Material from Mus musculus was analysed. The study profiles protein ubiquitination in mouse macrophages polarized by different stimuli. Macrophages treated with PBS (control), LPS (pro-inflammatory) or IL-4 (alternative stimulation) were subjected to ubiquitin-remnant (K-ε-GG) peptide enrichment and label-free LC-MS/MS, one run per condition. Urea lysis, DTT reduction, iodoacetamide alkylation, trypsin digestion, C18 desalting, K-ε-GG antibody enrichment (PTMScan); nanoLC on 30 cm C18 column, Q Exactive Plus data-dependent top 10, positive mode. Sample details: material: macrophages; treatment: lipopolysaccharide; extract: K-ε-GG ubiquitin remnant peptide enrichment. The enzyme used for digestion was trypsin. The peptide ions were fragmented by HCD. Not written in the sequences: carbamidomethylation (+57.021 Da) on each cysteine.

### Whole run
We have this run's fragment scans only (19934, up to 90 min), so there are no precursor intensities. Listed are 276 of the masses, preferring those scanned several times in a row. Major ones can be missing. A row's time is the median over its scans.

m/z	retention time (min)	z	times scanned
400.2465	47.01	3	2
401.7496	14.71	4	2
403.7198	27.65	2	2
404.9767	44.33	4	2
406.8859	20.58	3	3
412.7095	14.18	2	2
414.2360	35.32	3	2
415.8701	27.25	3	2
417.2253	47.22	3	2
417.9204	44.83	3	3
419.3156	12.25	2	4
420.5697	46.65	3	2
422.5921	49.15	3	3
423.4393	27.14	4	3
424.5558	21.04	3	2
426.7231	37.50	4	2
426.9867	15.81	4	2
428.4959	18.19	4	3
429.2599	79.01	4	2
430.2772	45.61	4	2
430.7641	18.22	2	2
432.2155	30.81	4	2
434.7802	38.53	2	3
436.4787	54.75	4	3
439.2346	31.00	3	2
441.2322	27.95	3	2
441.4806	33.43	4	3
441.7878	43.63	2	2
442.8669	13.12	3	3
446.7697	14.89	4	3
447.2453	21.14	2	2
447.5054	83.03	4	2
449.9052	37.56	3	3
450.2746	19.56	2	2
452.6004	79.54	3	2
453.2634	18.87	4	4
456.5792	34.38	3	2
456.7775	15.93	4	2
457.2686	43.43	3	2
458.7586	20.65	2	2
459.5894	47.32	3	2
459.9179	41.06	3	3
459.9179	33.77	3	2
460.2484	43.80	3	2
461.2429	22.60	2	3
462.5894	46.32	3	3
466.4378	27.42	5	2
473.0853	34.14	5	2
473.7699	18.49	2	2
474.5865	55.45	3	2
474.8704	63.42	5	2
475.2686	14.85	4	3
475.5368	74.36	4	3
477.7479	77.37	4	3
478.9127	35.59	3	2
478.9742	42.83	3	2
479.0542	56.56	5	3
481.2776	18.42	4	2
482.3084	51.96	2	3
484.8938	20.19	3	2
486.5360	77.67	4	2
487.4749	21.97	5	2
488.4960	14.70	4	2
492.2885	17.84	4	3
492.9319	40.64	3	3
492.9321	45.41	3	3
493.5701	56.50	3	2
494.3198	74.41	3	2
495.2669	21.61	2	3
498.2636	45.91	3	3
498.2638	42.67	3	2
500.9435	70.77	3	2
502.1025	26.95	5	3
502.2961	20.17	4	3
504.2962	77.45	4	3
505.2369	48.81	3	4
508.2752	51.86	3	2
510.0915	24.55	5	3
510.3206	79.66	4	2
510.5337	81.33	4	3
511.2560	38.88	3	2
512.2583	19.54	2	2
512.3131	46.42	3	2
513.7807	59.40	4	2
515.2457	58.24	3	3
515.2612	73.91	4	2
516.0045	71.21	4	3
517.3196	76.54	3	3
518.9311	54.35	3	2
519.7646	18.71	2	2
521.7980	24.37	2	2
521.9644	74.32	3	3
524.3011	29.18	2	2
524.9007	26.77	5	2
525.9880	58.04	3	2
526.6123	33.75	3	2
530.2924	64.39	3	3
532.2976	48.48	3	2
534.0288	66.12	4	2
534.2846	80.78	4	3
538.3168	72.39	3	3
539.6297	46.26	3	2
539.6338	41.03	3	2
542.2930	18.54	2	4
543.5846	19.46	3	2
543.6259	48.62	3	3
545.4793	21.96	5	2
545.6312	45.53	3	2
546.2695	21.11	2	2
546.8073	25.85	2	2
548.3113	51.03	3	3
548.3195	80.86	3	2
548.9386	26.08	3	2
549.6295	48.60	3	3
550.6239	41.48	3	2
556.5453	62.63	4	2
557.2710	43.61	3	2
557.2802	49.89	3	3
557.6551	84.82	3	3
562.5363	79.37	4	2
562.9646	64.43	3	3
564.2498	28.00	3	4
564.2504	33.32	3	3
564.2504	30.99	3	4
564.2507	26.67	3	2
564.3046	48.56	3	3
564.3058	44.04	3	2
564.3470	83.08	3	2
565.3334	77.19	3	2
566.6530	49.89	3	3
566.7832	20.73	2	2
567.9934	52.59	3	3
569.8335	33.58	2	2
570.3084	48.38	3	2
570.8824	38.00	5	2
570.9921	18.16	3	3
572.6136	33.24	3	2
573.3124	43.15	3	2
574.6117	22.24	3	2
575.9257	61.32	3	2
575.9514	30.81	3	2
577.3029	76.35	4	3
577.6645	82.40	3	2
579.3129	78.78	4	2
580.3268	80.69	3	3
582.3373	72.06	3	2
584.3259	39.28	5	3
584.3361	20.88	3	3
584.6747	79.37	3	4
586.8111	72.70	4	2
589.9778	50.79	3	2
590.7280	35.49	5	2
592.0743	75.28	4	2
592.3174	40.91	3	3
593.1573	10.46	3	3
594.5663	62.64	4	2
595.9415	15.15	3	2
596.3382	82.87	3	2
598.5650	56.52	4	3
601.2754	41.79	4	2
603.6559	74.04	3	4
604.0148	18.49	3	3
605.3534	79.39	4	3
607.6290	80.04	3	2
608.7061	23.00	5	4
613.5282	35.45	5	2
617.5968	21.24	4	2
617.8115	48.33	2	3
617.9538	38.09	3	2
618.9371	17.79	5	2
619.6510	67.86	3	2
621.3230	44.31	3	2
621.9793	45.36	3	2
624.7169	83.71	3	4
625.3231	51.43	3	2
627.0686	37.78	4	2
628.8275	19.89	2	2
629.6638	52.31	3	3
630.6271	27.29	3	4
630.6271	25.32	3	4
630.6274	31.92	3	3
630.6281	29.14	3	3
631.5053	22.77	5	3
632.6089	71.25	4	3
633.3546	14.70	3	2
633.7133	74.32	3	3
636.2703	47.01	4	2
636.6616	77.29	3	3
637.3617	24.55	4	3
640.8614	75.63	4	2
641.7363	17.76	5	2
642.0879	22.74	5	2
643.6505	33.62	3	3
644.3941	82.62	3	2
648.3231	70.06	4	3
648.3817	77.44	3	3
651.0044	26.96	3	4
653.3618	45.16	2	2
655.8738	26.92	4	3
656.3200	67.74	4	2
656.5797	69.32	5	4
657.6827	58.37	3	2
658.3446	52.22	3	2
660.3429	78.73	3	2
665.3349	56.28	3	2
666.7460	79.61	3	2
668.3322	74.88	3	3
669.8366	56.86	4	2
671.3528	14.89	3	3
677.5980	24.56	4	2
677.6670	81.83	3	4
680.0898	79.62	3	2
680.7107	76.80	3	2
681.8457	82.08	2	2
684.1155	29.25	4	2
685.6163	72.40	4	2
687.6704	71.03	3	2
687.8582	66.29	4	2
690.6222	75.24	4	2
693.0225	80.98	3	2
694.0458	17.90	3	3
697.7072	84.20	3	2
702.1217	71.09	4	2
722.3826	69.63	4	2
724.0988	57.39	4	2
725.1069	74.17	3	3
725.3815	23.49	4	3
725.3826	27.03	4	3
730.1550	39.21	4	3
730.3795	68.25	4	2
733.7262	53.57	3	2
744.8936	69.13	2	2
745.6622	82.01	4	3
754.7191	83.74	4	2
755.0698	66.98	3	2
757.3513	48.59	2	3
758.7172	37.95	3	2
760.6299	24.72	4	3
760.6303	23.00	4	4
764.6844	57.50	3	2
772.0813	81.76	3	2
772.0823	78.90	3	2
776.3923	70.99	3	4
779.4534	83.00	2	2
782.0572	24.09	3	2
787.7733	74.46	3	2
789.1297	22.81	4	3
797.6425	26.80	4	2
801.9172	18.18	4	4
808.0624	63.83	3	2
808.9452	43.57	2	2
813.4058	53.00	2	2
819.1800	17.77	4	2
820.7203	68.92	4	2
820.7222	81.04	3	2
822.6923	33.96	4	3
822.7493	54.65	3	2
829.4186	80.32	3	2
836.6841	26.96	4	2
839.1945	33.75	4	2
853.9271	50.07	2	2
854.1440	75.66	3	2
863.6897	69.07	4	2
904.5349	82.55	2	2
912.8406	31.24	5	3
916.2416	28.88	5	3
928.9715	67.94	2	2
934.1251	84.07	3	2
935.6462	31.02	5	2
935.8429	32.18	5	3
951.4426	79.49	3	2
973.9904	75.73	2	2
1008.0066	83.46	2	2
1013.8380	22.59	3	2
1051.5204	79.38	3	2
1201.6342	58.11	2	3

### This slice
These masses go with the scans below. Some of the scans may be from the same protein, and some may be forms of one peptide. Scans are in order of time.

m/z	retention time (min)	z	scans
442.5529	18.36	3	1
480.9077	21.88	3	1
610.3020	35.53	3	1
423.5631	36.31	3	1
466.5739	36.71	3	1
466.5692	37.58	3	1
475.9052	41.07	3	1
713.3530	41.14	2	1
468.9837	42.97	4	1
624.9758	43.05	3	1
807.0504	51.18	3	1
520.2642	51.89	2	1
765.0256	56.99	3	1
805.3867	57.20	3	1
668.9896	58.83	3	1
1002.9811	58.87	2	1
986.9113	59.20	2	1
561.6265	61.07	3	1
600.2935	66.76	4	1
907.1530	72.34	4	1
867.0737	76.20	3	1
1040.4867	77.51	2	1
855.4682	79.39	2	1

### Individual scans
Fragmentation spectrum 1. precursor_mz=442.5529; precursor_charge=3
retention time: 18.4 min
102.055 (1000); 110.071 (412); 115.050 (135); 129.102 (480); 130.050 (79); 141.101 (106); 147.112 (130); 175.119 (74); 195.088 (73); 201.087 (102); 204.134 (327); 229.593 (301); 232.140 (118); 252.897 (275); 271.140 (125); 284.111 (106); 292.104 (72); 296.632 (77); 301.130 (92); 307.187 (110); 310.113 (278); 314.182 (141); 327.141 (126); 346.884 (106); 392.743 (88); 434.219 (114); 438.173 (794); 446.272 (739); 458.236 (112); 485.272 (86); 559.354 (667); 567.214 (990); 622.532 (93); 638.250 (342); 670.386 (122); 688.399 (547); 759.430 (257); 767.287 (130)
Call: HGDQEAELK[GG]GK (confidence 0.99)
Source protein: E3 ubiquitin-protein ligase RNF213 (Rnf213, E9Q555)
Peak labels: 102.055 imm E; 110.071 imm H; 129.102 y1-H2O; 147.112 y1; 195.088 b2; 201.087 internal EA; 204.134 y2; 284.111 b5^2; 292.104 b3-H2O; 310.113 b3; 438.173 b4; 446.272 y3; 485.272 internal ELK[GG]; 559.354 y4; 567.214 b5; 638.250 b6; 670.386 y5-H2O; 688.399 y5; 759.430 y6; 767.287 b7

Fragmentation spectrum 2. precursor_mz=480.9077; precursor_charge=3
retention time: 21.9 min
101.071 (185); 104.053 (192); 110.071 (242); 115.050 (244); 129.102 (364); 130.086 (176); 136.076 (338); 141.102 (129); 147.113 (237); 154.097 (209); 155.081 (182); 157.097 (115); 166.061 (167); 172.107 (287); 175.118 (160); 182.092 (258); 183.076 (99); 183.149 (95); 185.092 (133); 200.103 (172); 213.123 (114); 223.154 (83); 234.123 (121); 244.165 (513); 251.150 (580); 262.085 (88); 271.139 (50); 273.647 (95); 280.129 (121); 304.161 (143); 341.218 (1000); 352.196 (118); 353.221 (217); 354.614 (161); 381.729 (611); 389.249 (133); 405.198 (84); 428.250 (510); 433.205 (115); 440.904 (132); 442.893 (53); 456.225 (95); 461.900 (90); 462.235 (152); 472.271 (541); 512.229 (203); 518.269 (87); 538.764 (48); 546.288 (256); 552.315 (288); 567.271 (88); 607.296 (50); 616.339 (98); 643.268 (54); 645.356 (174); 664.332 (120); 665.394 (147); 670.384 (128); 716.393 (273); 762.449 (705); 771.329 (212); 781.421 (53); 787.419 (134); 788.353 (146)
Call: LHTCMQK[GG]SPPK (confidence 0.99)
Source protein: E3 ubiquitin-protein ligase RNF213 (Rnf213, E9Q555)
Peak labels: 101.071 imm Q; 104.053 imm M; 110.071 imm H; 129.102 y1-H2O; 130.086 y1-NH3; 147.113 y1; 223.154 a2; 244.165 y2; 251.150 b2; 341.218 y3; 352.196 b3; 428.250 y4; 512.229 b4; 643.268 b5; 670.384 y5; 771.329 b6; 781.421 y6-NH3

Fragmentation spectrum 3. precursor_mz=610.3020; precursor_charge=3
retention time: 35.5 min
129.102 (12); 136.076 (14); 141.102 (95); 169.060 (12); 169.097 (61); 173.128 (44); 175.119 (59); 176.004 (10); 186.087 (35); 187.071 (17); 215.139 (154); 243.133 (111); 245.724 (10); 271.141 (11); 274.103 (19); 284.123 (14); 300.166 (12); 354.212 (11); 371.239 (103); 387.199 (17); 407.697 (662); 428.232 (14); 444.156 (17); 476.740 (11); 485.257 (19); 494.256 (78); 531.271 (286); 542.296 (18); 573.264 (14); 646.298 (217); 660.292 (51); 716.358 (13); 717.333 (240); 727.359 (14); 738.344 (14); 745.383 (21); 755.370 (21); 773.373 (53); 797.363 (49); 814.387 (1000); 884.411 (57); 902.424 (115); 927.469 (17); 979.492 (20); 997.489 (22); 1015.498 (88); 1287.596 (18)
Call: LEGK[GG]SGESLPADCPVR (confidence 0.98)
Source protein: E3 ubiquitin-protein ligase RNF213 (Rnf213, E9Q555)
Peak labels: 141.102 internal PA-CO; 169.060 internal EG-H2O; 169.097 internal PA; 175.119 y1; 187.071 internal EG; 215.139 a2; 243.133 b2; 274.103 internal SGE; 284.123 internal PAD; 300.166 internal GK[GG]; 354.212 y3-NH3; 371.239 y3; 387.199 internal GK[GG]S; 407.697 y7^2; 444.156 internal PADC; 531.271 y4; 542.296 b4; 646.298 y5; 717.333 y6; 797.363 y7-NH3; 814.387 y7; 884.411 b8-H2O; 902.424 b8; 927.469 y8; 997.489 b9-H2O; 1015.498 b9; 1287.596 y12

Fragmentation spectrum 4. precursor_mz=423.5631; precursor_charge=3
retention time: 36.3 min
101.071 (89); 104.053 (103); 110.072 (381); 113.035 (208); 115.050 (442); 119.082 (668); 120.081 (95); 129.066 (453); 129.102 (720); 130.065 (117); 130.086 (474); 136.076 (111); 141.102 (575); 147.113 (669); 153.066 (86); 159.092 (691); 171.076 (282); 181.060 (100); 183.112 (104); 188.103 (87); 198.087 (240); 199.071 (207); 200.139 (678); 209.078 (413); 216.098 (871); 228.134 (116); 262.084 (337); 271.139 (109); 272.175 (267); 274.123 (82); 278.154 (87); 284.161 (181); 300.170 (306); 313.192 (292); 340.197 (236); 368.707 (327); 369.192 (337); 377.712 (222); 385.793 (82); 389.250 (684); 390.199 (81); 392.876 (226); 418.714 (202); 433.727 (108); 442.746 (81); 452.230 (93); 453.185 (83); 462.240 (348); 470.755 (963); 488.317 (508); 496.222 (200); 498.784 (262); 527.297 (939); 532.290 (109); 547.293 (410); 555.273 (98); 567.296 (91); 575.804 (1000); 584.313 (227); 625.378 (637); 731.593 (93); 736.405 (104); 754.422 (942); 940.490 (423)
Call: TNLWEHVK[GG]K (confidence 0.99)
Source protein: E3 ubiquitin-protein ligase RNF213 (Rnf213, E9Q555)
Peak labels: 110.072 imm H; 129.102 y1-H2O; 130.086 y1-NH3; 147.113 y1; 159.092 imm W; 188.103 a2; 198.087 b2-H2O; 199.071 b2-NH3; 200.139 internal NL-CO; 216.098 b2; 228.134 internal NL; 272.175 internal LW-CO; 300.170 internal LW; 313.192 y4^2; 368.707 y5-H2O^2; 377.712 y5^2; 389.250 y2; 453.185 internal WEH; 462.240 y6-NH3^2; 470.755 y6^2; 488.317 y3; 527.297 y7^2; 575.804 y8-NH3^2; 584.313 y8^2; 625.378 y4; 736.405 y5-H2O; 754.422 y5; 940.490 y6

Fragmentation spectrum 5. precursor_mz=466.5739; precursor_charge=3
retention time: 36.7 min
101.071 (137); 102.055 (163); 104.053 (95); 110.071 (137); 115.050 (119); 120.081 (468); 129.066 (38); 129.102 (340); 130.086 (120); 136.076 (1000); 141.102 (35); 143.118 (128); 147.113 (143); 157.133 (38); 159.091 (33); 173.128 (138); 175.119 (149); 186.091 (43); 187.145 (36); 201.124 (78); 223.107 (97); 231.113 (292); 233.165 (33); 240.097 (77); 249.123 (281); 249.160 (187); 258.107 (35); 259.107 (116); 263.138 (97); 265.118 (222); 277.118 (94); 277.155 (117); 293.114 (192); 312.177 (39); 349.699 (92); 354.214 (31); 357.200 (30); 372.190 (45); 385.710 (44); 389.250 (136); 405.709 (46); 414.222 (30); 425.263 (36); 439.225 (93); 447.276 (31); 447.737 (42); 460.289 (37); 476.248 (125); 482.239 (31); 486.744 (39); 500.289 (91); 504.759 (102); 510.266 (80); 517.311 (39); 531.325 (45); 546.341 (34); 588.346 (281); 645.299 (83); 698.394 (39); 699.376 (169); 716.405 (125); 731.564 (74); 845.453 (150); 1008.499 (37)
Call: EFIYEQAQK[GG]K (confidence 0.99)
Source protein: E3 ubiquitin-protein ligase RNF213 (Rnf213, E9Q555)
Peak labels: 101.071 imm Q; 102.055 a1; 120.081 imm F; 129.102 y1-H2O; 130.086 y1-NH3; 136.076 imm Y; 147.113 y1; 240.097 internal EQ-H2O; 249.123 a2; 249.160 internal IY-CO; 258.107 internal EQ; 259.107 b2-H2O; 265.118 internal YE-CO; 277.118 b2; 277.155 internal IY; 293.114 internal YE; 372.190 b3-H2O; 389.250 y2; 414.222 y6-H2O^2; 504.759 y7^2; 517.311 y3; 588.346 y4; 699.376 y5-NH3; 716.405 y5; 845.453 y6

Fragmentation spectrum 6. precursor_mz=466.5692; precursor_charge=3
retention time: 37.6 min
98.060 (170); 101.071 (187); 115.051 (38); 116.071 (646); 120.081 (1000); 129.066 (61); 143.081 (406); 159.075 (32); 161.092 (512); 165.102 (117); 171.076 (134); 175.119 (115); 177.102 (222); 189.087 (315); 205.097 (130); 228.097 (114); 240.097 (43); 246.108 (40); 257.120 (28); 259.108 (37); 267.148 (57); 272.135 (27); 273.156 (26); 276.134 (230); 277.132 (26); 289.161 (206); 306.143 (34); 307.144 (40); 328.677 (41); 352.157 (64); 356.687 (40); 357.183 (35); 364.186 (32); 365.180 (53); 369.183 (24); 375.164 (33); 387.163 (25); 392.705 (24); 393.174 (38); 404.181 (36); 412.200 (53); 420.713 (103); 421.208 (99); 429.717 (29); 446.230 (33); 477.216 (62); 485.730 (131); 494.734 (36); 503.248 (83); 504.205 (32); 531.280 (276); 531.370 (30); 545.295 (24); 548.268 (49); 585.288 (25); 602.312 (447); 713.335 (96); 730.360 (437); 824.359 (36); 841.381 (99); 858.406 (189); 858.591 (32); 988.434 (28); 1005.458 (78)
Call: STGFFQQAK[GG]NR (confidence 0.95)
Source protein: E3 ubiquitin-protein ligase RNF213 (Rnf213, E9Q555)
Peak labels: 101.071 imm Q; 120.081 imm F; 161.092 a2; 171.076 b2-H2O; 175.119 y1; 189.087 b2; 228.097 b3-H2O; 246.108 b3; 272.135 y2-NH3; 289.161 y2; 306.143 internal TGF; 365.180 a4; 375.164 b4-H2O; 393.174 b4

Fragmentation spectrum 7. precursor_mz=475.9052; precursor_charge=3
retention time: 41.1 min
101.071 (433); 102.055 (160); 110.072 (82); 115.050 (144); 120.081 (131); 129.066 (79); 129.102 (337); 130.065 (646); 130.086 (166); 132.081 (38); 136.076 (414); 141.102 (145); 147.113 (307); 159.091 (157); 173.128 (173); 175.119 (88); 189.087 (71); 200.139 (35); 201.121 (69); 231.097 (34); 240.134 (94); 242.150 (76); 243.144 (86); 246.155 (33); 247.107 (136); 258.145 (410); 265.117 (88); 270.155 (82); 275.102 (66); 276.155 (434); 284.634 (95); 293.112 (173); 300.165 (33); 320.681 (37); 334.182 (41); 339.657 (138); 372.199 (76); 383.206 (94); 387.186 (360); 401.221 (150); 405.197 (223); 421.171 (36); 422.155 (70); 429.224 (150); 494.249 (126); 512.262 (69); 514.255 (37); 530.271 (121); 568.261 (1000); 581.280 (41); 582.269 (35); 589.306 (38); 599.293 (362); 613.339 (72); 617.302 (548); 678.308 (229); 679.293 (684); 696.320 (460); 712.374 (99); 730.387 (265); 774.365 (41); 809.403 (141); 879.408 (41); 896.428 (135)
Call: K[GG]WTSLQYEEK (confidence 0.99)
Source protein: E3 ubiquitin-protein ligase RNF213 (Rnf213, E9Q555)
Peak labels: 101.071 imm Q; 102.055 imm E; 129.102 y1-H2O; 130.086 y1-NH3; 136.076 imm Y; 147.113 y1; 159.091 imm W; 173.128 internal SL-CO; 189.087 internal TS; 201.121 internal SL; 242.150 internal LQ; 258.145 y2-H2O; 265.117 internal YE-CO; 275.102 internal YE-H2O; 276.155 y2; 284.634 y4^2; 293.112 internal YE; 339.657 y5-H2O^2; 387.186 y3-H2O; 405.197 y3; 421.171 internal QYE; 422.155 internal YEE; 429.224 b2; 512.262 b3-H2O; 530.271 b3; 568.261 y4; 589.306 a4; 599.293 b4-H2O; 617.302 b4; 678.308 y5-H2O; 679.293 y5-NH3; 696.320 y5; 712.374 b5-H2O; 730.387 b5; 809.403 y6; 879.408 y7-NH3; 896.428 y7

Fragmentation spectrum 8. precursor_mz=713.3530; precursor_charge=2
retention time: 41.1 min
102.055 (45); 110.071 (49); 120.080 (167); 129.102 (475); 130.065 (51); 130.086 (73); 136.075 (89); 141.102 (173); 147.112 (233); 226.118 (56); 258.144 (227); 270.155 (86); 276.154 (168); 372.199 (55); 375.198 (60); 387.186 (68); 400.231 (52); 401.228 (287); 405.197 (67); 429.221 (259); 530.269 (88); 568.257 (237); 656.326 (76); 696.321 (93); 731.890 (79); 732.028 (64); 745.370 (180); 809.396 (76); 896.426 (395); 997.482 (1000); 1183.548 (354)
The same neutral mass as scan 7, in a different charge state and at about the same time. Shared peaks include scan 7's b3, y1, y2, y3, y4, y5, y6 and y7.
Call: K[GG]WTSLQYEEK (confidence 0.99)
Source protein: E3 ubiquitin-protein ligase RNF213 (Rnf213, E9Q555)
Peak labels: 102.055 imm E; 129.102 y1-H2O; 130.086 y1-NH3; 136.075 imm Y; 147.112 y1; 258.144 y2-H2O; 276.154 y2; 387.186 y3-H2O; 401.228 a2; 405.197 y3; 429.221 b2; 530.269 b3; 568.257 y4; 696.321 y5; 809.396 y6; 896.426 y7; 997.482 y8; 1183.548 y9

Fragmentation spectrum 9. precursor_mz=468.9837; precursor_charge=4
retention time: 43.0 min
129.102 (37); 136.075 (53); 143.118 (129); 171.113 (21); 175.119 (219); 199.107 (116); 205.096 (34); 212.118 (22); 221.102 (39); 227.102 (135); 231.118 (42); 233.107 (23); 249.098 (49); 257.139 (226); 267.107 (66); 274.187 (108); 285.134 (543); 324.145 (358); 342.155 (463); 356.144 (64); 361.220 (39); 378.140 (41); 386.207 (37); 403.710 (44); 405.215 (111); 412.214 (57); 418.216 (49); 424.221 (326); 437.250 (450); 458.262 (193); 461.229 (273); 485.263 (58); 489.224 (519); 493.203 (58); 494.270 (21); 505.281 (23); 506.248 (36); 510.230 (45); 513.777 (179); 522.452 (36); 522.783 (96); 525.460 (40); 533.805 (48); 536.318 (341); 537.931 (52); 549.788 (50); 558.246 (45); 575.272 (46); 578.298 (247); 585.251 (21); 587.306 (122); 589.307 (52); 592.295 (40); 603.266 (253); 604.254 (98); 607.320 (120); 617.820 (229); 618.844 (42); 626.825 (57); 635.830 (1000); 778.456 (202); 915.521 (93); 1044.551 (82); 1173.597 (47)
Call: HFGFNPEEHK[GG]VYVR (confidence 0.99)
Source protein: E3 ubiquitin-protein ligase RNF213 (Rnf213, E9Q555)
Peak labels: 136.075 imm Y; 175.119 y1; 199.107 internal PE-CO; 205.096 internal FG; 227.102 internal PE; 249.098 internal EH-H2O; 257.139 a2; 267.107 internal EH; 274.187 y2; 285.134 b2; 324.145 b3-H2O; 342.155 b3; 356.144 internal PEE; 424.221 y9^3; 437.250 y3; 458.262 y6^2; 461.229 a4; 489.224 b4; 493.203 internal PEEH; 513.777 y7-H2O^2; 522.783 y7^2; 536.318 y4; 575.272 a5; 578.298 y8-H2O^2; 585.251 b5-H2O; 587.306 y8^2; 603.266 b5; 626.825 y9-H2O^2; 635.830 y9^2; 778.456 y5; 915.521 y6; 1044.551 y7; 1173.597 y8

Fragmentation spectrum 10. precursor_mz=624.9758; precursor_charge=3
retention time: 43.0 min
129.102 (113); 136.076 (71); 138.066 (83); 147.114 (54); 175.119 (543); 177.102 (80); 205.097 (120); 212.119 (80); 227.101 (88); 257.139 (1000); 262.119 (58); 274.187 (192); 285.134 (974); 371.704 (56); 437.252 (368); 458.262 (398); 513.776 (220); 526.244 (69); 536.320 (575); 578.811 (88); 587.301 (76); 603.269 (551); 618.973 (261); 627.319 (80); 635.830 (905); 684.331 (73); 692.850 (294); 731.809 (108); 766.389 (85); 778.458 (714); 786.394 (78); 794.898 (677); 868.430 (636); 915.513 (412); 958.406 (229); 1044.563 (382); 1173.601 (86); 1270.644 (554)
Same neutral mass as scan 9, in a different charge state and at about the same time. Shared peaks include scan 9's y4, y5, y6, y6^2, y7, y8, y8^2 and y9^2.
Call: HFGFNPEEHK[GG]VYVR (confidence 0.99)
Source protein: E3 ubiquitin-protein ligase RNF213 (Rnf213, E9Q555)
Peak labels: 136.076 imm Y; 175.119 y1; 177.102 internal FG-CO; 205.097 internal FG; 227.101 internal PE; 257.139 a2; 262.119 internal FN; 274.187 y2; 285.134 b2; 437.252 y3; 458.262 y6^2; 513.776 y7-H2O^2; 536.320 y4; 587.301 y8^2; 603.269 b5; 618.973 parent-H2O^3; 627.319 y9-NH3^2; 635.830 y9^2; 684.331 y10-NH3^2; 692.850 y10^2; 766.389 y11^2; 778.458 y5; 786.394 y12-NH3^2; 794.898 y12^2; 868.430 y13^2; 915.513 y6; 958.406 b8; 1044.563 y7; 1173.601 y8; 1270.644 y9

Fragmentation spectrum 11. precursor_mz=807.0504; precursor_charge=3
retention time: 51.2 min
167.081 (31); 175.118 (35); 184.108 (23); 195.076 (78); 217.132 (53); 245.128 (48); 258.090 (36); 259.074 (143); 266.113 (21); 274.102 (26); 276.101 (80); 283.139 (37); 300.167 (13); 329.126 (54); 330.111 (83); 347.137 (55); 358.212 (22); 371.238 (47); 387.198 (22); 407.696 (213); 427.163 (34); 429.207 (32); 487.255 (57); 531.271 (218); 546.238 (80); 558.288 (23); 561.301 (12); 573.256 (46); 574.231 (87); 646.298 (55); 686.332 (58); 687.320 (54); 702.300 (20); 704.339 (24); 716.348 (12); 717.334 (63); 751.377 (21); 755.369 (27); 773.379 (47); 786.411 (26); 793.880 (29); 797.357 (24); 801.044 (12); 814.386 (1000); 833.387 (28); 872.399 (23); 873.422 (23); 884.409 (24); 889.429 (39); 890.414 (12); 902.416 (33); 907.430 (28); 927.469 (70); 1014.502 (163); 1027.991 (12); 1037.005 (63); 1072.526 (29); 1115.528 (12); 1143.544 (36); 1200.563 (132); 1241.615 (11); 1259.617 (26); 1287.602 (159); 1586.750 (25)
Against scan 3, this peptide measures about 590.25 Da heavier. Shared peaks include that scan's y3, y4, y5, y6, y7, y7^2, y8 and y12. Moved by the same mass: scan 3's b2 to 833.387 (b7 here).
Call: QM[Oxidation]APFLEGK[GG]SGESLPADCPVR (confidence 0.99)
Source protein: E3 ubiquitin-protein ligase RNF213 (Rnf213, E9Q555)
Peak labels: 175.118 y1; 217.132 internal PF-CO; 245.128 internal PF; 258.090 b2-H2O; 259.074 b2-NH3; 274.102 internal SGE; 276.101 b2; 283.139 b3-CH4SO; 300.167 internal GK[GG]; 329.126 b3-H2O; 330.111 b3-NH3; 347.137 b3; 358.212 internal PFL; 371.238 y3; 387.198 internal GK[GG]S; 407.696 y7^2; 427.163 b4-NH3; 429.207 internal EGK[GG]; 487.255 internal PFLE; 531.271 y4; 574.231 b5-NH3; 646.298 y5; 686.332 b6-H2O; 687.320 b6-NH3; 704.339 b6; 717.334 y6; 786.411 internal PFLEGK[GG]; 793.880 y14^2; 797.357 y7-NH3; 801.044 parent-H2O^3; 814.386 y7; 833.387 b7; 872.399 b8-H2O; 890.414 b8; 927.469 y8; 1014.502 y9; 1027.991 y18-H2O^2; 1037.005 y18^2; 1072.526 y19^2; 1115.528 b9-NH3; 1143.544 y10; 1200.563 y11; 1287.602 y12; 1586.750 y14

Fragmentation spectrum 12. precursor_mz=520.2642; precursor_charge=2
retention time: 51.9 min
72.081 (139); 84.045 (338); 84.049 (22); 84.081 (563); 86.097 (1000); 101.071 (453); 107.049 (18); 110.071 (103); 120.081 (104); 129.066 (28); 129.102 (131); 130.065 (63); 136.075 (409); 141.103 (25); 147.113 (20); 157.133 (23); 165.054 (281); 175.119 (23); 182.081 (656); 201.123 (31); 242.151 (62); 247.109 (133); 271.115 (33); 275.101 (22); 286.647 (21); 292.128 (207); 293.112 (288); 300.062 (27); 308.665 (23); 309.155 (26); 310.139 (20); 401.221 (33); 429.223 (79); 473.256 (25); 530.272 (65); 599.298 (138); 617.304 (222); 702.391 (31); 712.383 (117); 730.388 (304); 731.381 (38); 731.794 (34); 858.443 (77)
Against scan 8, the neutral mass is about 386.18 Da lighter. Recurring here: that scan's b2 and b3. Moved by the same mass: scan 8's y4 to 182.081 (y1 here), y5 to 310.139 (y2 here).
Call: K[GG]WTSLQY (confidence 0.99)
Source protein: E3 ubiquitin-protein ligase RNF213 (Rnf213, E9Q555)
Peak labels: 84.045 imm Q-NH3; 86.097 imm L/I; 101.071 imm Q; 136.075 imm Y; 182.081 y1; 201.123 internal SL; 242.151 internal LQ; 292.128 y2-H2O; 293.112 y2-NH3; 309.155 b4^2; 310.139 y2; 429.223 b2; 530.272 b3; 599.298 b4-H2O; 617.304 b4; 702.391 a5; 712.383 b5-H2O; 730.388 b5; 858.443 b6

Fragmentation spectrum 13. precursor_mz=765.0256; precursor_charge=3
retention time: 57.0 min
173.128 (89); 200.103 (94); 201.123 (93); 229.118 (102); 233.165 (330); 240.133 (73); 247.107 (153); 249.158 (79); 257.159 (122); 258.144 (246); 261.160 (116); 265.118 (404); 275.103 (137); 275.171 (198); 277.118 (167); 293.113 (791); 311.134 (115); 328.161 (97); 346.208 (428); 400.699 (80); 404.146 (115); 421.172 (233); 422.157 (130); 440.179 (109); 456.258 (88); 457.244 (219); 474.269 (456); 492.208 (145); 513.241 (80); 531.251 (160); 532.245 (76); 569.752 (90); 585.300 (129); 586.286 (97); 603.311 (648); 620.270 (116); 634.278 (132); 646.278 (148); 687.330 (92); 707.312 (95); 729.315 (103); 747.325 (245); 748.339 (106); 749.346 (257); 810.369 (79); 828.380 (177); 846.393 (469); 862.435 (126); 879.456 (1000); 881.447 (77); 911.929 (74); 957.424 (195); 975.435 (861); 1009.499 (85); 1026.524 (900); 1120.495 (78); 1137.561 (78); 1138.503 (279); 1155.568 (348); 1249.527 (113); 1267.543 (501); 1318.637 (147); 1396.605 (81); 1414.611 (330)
Call: GGSSK[GG]DTVEYEFIYEQAQK (confidence 0.99)
Source protein: E3 ubiquitin-protein ligase RNF213 (Rnf213, E9Q555)
Peak labels: 173.128 internal TV-CO; 200.103 internal QA; 201.123 internal TV; 229.118 internal VE; 233.165 internal FI-CO; 257.159 y2-H2O; 258.144 y2-NH3; 261.160 internal FI; 265.118 internal EY-CO; 275.103 internal EY-H2O; 275.171 y2; 277.118 internal EF; 293.113 internal EY; 328.161 internal QAQ; 346.208 y3; 404.146 internal EYE-H2O; 421.172 internal YEQ; 422.157 internal EYE; 440.179 internal YEF; 456.258 y4-H2O; 457.244 y4-NH3; 474.269 y4; 492.208 internal YEQA; 513.241 b5-H2O; 531.251 b5; 569.752 b10^2; 585.300 y5-H2O; 586.286 y5-NH3; 603.311 y5; 634.278 b11^2; 646.278 b6; 729.315 b7-H2O; 747.325 b7; 749.346 y6-NH3; 828.380 b8-H2O; 846.393 b8; 862.435 y7-NH3; 879.456 y7; 957.424 b9-H2O; 975.435 b9; 1009.499 y8-NH3; 1026.524 y8; 1120.495 b10-H2O; 1137.561 y9-H2O; 1138.503 b10; 1155.568 y9; 1249.527 b11-H2O; 1267.543 b11; 1318.637 y10; 1396.605 b12-H2O; 1414.611 b12

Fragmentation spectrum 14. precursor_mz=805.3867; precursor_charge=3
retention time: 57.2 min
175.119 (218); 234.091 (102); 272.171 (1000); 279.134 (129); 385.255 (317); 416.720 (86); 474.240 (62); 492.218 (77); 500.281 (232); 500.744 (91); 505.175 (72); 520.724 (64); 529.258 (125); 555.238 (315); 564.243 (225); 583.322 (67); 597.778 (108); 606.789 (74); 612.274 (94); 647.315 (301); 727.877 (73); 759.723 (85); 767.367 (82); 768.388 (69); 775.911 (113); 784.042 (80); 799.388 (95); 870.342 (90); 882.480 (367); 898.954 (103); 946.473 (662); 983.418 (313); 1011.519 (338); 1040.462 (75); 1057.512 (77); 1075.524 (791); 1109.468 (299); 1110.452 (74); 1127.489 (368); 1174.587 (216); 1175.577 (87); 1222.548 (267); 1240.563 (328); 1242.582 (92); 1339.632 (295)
Call: CTQDLHDLGSLVEGK[GG]M[Oxidation]DIPR (confidence 0.99)
Source protein: E3 ubiquitin-protein ligase RNF213 (Rnf213, E9Q555)
Peak labels: 175.119 y1; 234.091 a2; 272.171 y2; 385.255 y3; 492.218 b8^2; 500.281 y4; 505.175 b4; 520.724 b9^2; 529.258 y8-H2O^2; 555.238 b10-H2O^2; 564.243 b10^2; 583.322 y5-CH4SO; 612.274 b11-NH3^2; 647.315 y5; 799.388 parent-H2O^3; 870.342 b7; 882.480 y7-CH4SO; 898.954 y15^2; 946.473 y7; 983.418 b8; 1011.519 y8-CH4SO; 1040.462 b9; 1057.512 y8-H2O; 1075.524 y8; 1109.468 b10-H2O; 1110.452 b10-NH3; 1127.489 b10; 1174.587 y9; 1222.548 b11-H2O; 1240.563 b11; 1339.632 b12

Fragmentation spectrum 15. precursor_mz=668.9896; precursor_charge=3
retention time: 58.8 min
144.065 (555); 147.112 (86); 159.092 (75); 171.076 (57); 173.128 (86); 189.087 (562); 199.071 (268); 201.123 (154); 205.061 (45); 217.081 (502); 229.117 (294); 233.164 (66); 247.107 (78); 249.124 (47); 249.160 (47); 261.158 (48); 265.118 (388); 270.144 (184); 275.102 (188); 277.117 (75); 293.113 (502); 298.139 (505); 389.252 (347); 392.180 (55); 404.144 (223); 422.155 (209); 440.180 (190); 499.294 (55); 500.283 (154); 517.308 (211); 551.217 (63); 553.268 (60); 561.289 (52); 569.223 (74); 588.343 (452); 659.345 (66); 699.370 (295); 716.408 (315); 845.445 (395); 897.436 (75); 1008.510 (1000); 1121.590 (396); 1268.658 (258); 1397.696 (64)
Relative to scan 5, the neutral mass is about 607.25 Da heavier. The peaks in common include scan 5's y1, y2, y3, y4, y5 and y6.
Call: DTVEYEFIYEQAQK[GG]K (confidence 0.98)
Source protein: E3 ubiquitin-protein ligase RNF213 (Rnf213, E9Q555)
Peak labels: 147.112 y1; 173.128 internal TV-CO; 189.087 a2; 199.071 b2-H2O; 201.123 internal TV; 217.081 b2; 229.117 internal VE; 233.164 internal FI-CO; 249.124 internal EF-CO; 261.158 internal FI; 265.118 internal EY-CO; 275.102 internal EY-H2O; 277.117 internal EF; 293.113 internal EY; 298.139 b3-H2O; 389.252 y2; 392.180 internal VEY; 404.144 internal EYE-H2O; 422.155 internal EYE; 440.180 internal YEF; 499.294 y3-H2O; 500.283 y3-NH3; 517.308 y3; 569.223 internal EYEF; 588.343 y4; 716.408 y5; 845.445 y6; 1008.510 y7; 1121.590 y8; 1268.658 y9; 1397.696 y10

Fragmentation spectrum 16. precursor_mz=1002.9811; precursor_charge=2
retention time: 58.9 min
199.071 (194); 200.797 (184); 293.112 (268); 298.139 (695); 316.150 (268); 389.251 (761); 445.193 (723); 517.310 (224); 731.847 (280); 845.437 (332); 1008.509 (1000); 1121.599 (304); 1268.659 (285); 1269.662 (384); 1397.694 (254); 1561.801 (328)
Same neutral mass as scan 15, in a different charge state and at about the same time. Shared peaks include that scan's y2, y3, y6, y7, y8, y9 and y10.
Call: DTVEYEFIYEQAQK[GG]K (confidence 0.95)
Source protein: E3 ubiquitin-protein ligase RNF213 (Rnf213, E9Q555)
Peak labels: 199.071 b2-H2O; 293.112 internal EY; 298.139 b3-H2O; 316.150 b3; 389.251 y2; 445.193 b4; 517.310 y3; 845.437 y6; 1008.509 y7; 1121.599 y8; 1268.659 y9; 1269.662 y9 13C; 1397.694 y10

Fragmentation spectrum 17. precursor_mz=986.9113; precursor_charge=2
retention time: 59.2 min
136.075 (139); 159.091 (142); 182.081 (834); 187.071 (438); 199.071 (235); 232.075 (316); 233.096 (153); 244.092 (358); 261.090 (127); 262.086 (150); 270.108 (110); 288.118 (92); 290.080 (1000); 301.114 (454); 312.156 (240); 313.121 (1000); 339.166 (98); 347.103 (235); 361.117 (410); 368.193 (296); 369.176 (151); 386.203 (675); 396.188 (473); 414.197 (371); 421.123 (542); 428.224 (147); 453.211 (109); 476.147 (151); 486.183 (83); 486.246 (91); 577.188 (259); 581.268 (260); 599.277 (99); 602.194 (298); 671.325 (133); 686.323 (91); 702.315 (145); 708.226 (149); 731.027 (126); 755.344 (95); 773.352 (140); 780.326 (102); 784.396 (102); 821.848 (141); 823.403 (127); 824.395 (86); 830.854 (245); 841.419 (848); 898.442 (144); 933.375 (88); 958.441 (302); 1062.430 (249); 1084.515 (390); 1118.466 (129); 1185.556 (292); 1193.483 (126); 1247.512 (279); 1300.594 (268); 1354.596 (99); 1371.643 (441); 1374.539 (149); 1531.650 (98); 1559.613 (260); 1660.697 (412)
Call: GGEGLGQK[GG]GWTDACEMY (confidence 0.99)
Source protein: E3 ubiquitin-protein ligase RNF213 (Rnf213, E9Q555)
Peak labels: 136.075 imm Y; 159.091 imm W; 182.081 y1; 187.071 internal GE; 232.075 internal AC; 233.096 internal EM-CO; 244.092 b3; 261.090 internal EM; 262.086 internal CE-CO; 270.108 internal TDA-H2O; 288.118 internal TDA; 290.080 internal CE; 301.114 b4; 313.121 y2; 347.103 internal DAC; 361.117 internal ACE; 386.203 a5; 396.188 b5-H2O; 414.197 b5; 421.123 internal CEM; 428.224 internal GQK[GG]; 453.211 b6-H2O; 476.147 internal DACE; 486.246 internal K[GG]GW; 581.268 b7-H2O; 599.277 b7; 602.194 y4; 686.323 b13^2; 780.326 y12^2; 821.848 b15-H2O^2; 823.403 b8-H2O; 824.395 b8-NH3; 830.854 b15^2; 841.419 b8; 898.442 b9; 1084.515 b10; 1185.556 b11; 1300.594 b12; 1354.596 b13-NH3; 1371.643 b13; 1374.539 y10; 1531.650 b14; 1559.613 y12; 1660.697 b15

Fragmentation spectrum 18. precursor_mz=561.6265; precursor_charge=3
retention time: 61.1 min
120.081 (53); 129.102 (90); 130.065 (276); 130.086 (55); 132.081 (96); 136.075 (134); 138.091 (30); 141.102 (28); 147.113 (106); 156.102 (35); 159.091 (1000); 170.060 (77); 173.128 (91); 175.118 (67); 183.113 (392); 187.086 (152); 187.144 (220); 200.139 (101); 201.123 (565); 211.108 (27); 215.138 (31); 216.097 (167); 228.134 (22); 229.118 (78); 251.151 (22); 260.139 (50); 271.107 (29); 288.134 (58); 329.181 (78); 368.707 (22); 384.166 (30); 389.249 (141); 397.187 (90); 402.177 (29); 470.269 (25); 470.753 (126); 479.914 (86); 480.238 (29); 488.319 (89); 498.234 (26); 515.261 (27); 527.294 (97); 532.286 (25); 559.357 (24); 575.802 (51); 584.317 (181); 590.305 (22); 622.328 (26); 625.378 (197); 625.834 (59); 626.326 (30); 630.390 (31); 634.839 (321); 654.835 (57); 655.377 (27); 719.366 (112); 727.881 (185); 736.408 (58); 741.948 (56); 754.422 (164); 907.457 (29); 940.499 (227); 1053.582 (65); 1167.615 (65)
Compared with scan 4, the neutral mass is about 414.19 Da heavier. Shared peaks include scan 4's y2, y3, y4, y5, y6, y6^2, y7^2 and y8^2.
Call: EVWTNLWEHVK[GG]K (confidence 0.99)
Source protein: E3 ubiquitin-protein ligase RNF213 (Rnf213, E9Q555)
Peak labels: 129.102 y1-H2O; 130.086 y1-NH3; 147.113 y1; 159.091 imm W; 200.139 internal NL-CO; 201.123 a2; 211.108 b2-H2O; 216.097 internal TN; 228.134 internal NL; 229.118 b2; 260.139 internal WT-CO; 288.134 internal WT; 329.181 internal TNL; 368.707 y5-H2O^2; 384.166 internal WTN-H2O; 389.249 y2; 397.187 b3-H2O; 402.177 internal WTN; 470.753 y6^2; 488.319 y3; 498.234 b4-H2O; 515.261 internal WTNL; 527.294 y7^2; 575.802 y8-NH3^2; 584.317 y8^2; 625.378 y4; 625.834 y9-H2O^2; 626.326 y9-NH3^2; 634.839 y9^2; 719.366 y10-NH3^2; 727.881 y10^2; 736.408 y5-H2O; 754.422 y5; 940.499 y6; 1053.582 y7; 1167.615 y8

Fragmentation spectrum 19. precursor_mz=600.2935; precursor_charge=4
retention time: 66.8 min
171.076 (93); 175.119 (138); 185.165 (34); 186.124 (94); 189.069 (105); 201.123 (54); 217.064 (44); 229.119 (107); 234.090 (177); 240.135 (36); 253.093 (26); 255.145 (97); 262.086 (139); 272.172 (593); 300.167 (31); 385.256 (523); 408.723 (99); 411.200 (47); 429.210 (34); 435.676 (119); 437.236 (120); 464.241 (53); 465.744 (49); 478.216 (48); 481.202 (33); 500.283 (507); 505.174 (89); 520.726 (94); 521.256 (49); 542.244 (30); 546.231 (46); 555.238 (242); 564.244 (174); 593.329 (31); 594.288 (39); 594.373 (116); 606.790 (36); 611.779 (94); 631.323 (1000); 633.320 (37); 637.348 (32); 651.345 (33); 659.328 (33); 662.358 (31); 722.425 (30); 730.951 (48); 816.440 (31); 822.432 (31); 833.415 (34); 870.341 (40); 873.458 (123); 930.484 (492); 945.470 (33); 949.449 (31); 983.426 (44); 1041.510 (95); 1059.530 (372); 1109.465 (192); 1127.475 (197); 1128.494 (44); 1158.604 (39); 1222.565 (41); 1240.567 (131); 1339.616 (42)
Against scan 14, the neutral mass is about 15.99 Da lighter. The peaks in common include scan 14's b9^2, b10, b10^2, b11, y1, y2, y3 and y4. Moved by the same mass: that scan's y5 to 631.323, y7 to 930.484, y8 to 1059.530, y9 to 1158.604.
Call: CTQDLHDLGSLVEGK[GG]MDIPR (confidence 0.99)
Source protein: E3 ubiquitin-protein ligase RNF213 (Rnf213, E9Q555)
Peak labels: 175.119 y1; 201.123 internal SL; 229.119 internal DL; 234.090 a2; 253.093 internal HD; 255.145 y2-NH3; 262.086 b2; 272.172 y2; 300.167 internal GK[GG]; 385.256 y3; 411.200 internal EGK[GG]-H2O; 429.210 internal EGK[GG]; 435.676 b7^2; 437.236 y6^2; 465.744 y7^2; 481.202 internal DLHD; 500.283 y4; 505.174 b4; 520.726 b9^2; 521.256 y8-H2O^2; 546.231 internal GK[GG]MD; 555.238 b10-H2O^2; 564.244 b10^2; 611.779 b11-H2O^2; 631.323 y5; 822.432 y14^2; 870.341 b7; 873.458 y6; 930.484 y7; 983.426 b8; 1041.510 y8-H2O; 1059.530 y8; 1109.465 b10-H2O; 1127.475 b10; 1158.604 y9; 1222.565 b11-H2O; 1240.567 b11

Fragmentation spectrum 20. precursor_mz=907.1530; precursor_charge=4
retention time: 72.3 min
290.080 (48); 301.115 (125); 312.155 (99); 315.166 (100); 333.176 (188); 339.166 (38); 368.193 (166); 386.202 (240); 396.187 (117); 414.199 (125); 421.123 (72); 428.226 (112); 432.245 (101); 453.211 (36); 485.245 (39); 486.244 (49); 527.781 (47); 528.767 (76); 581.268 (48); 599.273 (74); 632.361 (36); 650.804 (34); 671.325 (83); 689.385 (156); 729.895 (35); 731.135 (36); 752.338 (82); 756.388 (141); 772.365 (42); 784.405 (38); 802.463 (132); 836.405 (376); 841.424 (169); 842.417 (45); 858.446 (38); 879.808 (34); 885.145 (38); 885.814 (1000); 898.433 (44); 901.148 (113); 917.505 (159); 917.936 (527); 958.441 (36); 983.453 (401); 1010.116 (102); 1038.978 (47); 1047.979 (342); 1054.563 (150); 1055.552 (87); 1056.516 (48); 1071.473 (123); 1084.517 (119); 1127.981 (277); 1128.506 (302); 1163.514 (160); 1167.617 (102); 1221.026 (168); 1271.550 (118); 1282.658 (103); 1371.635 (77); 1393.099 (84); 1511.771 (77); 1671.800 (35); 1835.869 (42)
Compared with scan 17, this peptide measures about 1652.77 Da heavier. The peaks in common include that scan's b4, b5, b7, b8, b9, b10 and b13.
Call: GGEGLGQK[GG]GWTDACEMYCTQDLHDLGSLVEGK (confidence 0.99)
Source protein: E3 ubiquitin-protein ligase RNF213 (Rnf213, E9Q555)
Peak labels: 290.080 internal CE; 301.115 b4; 315.166 y3-H2O; 333.176 y3; 386.202 a5; 396.187 b5-H2O; 414.199 b5; 421.123 internal CEM; 428.226 y12^3; 432.245 y4; 453.211 b6-H2O; 485.245 internal GQK[GG]G; 486.244 internal K[GG]GW; 527.781 y10^2; 581.268 b7-H2O; 599.273 b7; 632.361 y6; 650.804 b12^2; 689.385 y7; 752.338 y19^3; 756.388 y14^2; 802.463 y8; 836.405 y15^2; 841.424 b8; 898.433 b9; 917.505 y9; 917.936 y16^2; 983.453 y17^2; 1038.978 y18-H2O^2; 1047.979 y18^2; 1054.563 y10; 1056.516 a10; 1071.473 y27^3; 1084.517 b10; 1127.981 y19^2; 1163.514 y20^2; 1221.026 y21^2; 1271.550 y22^2; 1282.658 y12; 1371.635 b13; 1393.099 y24^2; 1511.771 y14; 1671.800 y15

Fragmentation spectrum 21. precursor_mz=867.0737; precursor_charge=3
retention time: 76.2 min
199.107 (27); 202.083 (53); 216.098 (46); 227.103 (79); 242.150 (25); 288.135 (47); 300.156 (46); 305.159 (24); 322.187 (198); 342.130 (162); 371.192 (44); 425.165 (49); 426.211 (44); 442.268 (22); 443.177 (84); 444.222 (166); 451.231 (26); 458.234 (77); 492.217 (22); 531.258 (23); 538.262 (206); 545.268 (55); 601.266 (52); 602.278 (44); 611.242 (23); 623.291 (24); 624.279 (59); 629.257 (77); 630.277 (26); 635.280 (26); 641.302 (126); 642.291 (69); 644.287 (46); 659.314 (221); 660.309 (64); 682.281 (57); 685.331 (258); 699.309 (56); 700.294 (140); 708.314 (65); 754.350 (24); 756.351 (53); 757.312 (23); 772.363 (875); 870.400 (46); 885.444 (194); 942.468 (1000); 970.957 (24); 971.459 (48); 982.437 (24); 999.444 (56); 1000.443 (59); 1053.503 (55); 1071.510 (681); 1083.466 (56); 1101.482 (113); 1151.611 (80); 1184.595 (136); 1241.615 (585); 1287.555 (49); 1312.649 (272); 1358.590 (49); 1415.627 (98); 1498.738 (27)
Call: NSK[GG]SQPEDTWAGLEGISFSEFR (confidence 0.99)
Source protein: E3 ubiquitin-protein ligase RNF213 (Rnf213, E9Q555)
Peak labels: 199.107 internal PE-CO; 202.083 b2; 216.098 internal SQ; 227.103 internal PE; 242.150 internal AGL; 288.135 internal TW; 300.156 internal GLE; 305.159 y2-NH3; 322.187 y2; 342.130 internal PED; 371.192 internal AGLE; 426.211 b3-H2O; 443.177 internal PEDT; 444.222 b3; 451.231 y3; 458.234 internal K[GG]SQ; 531.258 b4; 538.262 y4; 545.268 internal SK[GG]SQ; 629.257 internal PEDTW; 635.280 b10-H2O^2; 641.302 b5-H2O; 642.291 b5-NH3; 644.287 b10^2; 659.314 b5; 685.331 y5; 699.309 b12-H2O^2; 700.294 internal PEDTWA; 708.314 b12^2; 754.350 y6-H2O; 772.363 y6; 885.444 y7; 942.468 y8; 970.957 y17^2; 971.459 y17^2 13C; 982.437 b8-H2O; 1000.443 b8; 1053.503 y9-H2O; 1071.510 y9; 1083.466 b9-H2O; 1101.482 b9; 1184.595 y10; 1241.615 y11; 1287.555 b10; 1312.649 y12; 1358.590 b11; 1415.627 b12; 1498.738 y13

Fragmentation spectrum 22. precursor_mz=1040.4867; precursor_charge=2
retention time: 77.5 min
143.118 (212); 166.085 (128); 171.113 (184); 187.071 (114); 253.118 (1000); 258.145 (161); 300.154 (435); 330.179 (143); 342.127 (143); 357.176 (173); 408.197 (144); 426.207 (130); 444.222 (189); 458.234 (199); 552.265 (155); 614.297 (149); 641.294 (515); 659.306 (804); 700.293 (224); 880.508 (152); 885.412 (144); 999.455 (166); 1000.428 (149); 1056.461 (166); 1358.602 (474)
Against scan 21, the neutral mass is about 519.24 Da lighter. Shared peaks include scan 21's b3, b5, b8 and b11. Shifted by that mass: scan 21's y5 to 166.085 (y1 here), y6 to 253.118 (y2 here), y9 to 552.265 (y5 here).
Call: NSK[GG]SQPEDTWAGLEGISF (confidence 0.90)
Source protein: E3 ubiquitin-protein ligase RNF213 (Rnf213, E9Q555)
Peak labels: 143.118 internal GL-CO; 166.085 y1; 171.113 internal GL; 187.071 internal EG; 253.118 y2; 258.145 internal GIS; 300.154 internal GLE; 342.127 internal PED; 357.176 internal GLEG; 426.207 b3-H2O; 444.222 b3; 458.234 internal K[GG]SQ; 552.265 y5; 641.294 b5-H2O; 659.306 b5; 700.293 internal PEDTWA; 885.412 b7; 1000.428 b8; 1358.602 b11

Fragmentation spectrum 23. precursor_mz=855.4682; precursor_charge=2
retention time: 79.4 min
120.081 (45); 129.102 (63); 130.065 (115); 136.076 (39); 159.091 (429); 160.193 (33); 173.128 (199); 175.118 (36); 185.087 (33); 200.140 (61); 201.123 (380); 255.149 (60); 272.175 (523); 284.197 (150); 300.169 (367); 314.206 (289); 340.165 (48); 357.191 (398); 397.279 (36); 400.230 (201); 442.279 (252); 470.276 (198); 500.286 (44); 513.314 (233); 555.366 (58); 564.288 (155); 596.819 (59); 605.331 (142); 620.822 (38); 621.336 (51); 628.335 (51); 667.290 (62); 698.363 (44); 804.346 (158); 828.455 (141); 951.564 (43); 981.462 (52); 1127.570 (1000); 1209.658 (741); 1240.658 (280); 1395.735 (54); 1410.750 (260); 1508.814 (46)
Call: WLGILPLLHTCMQK (confidence 0.90)
Source protein: E3 ubiquitin-protein ligase RNF213 (Rnf213, E9Q555)
Peak labels: 129.102 y1-H2O; 159.091 imm W; 272.175 a2; 284.197 internal LGI; 300.169 b2; 357.191 b3; 397.279 internal LGIL; 442.279 a4; 470.276 b4; 513.314 b9-H2O^2; 564.288 y9^2; 620.822 y10^2; 667.290 y5; 804.346 y6; 1127.570 y9; 1240.658 y10; 1410.750 y12

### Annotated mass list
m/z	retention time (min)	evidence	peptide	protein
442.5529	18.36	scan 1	HGDQEAELK[GG]GK	Rnf213
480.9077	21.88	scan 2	LHTCMQK[GG]SPPK	Rnf213
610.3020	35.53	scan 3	LEGK[GG]SGESLPADCPVR	Rnf213
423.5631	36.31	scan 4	TNLWEHVK[GG]K	Rnf213
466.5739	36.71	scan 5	EFIYEQAQK[GG]K	Rnf213
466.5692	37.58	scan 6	STGFFQQAK[GG]NR	Rnf213
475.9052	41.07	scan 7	K[GG]WTSLQYEEK	Rnf213
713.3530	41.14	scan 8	K[GG]WTSLQYEEK	Rnf213
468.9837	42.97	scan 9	HFGFNPEEHK[GG]VYVR	Rnf213
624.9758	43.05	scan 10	HFGFNPEEHK[GG]VYVR	Rnf213
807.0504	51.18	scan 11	QM[Oxidation]APFLEGK[GG]SGESLPADCPVR	Rnf213
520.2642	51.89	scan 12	K[GG]WTSLQY	Rnf213
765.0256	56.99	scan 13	GGSSK[GG]DTVEYEFIYEQAQK	Rnf213
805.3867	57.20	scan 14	CTQDLHDLGSLVEGK[GG]M[Oxidation]DIPR	Rnf213
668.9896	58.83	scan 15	DTVEYEFIYEQAQK[GG]K	Rnf213
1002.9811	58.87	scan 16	DTVEYEFIYEQAQK[GG]K	Rnf213
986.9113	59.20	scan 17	GGEGLGQK[GG]GWTDACEMY	Rnf213
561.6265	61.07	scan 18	EVWTNLWEHVK[GG]K	Rnf213
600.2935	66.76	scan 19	CTQDLHDLGSLVEGK[GG]MDIPR	Rnf213
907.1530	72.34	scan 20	GGEGLGQK[GG]GWTDACEMYCTQDLHDLGSLVEGK	Rnf213
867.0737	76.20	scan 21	NSK[GG]SQPEDTWAGLEGISFSEFR	Rnf213
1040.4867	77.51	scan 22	NSK[GG]SQPEDTWAGLEGISF	Rnf213
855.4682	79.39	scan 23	WLGILPLLHTCMQK	Rnf213

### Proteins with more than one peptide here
- Scans 1, 2, 3, 4, 5, 6, 7, 8, 9, 10, 11, 12, 13, 14, 15, 16, 17, 18, 19, 20, 21, 22 and 23: 19 peptides of E3 ubiquitin-protein ligase RNF213 (Rnf213, E9Q555). These scans cover residues 280-290, 359-409, 425-444, 475-485, 547-589, 664-681 and 683-704 of its 5148 residues.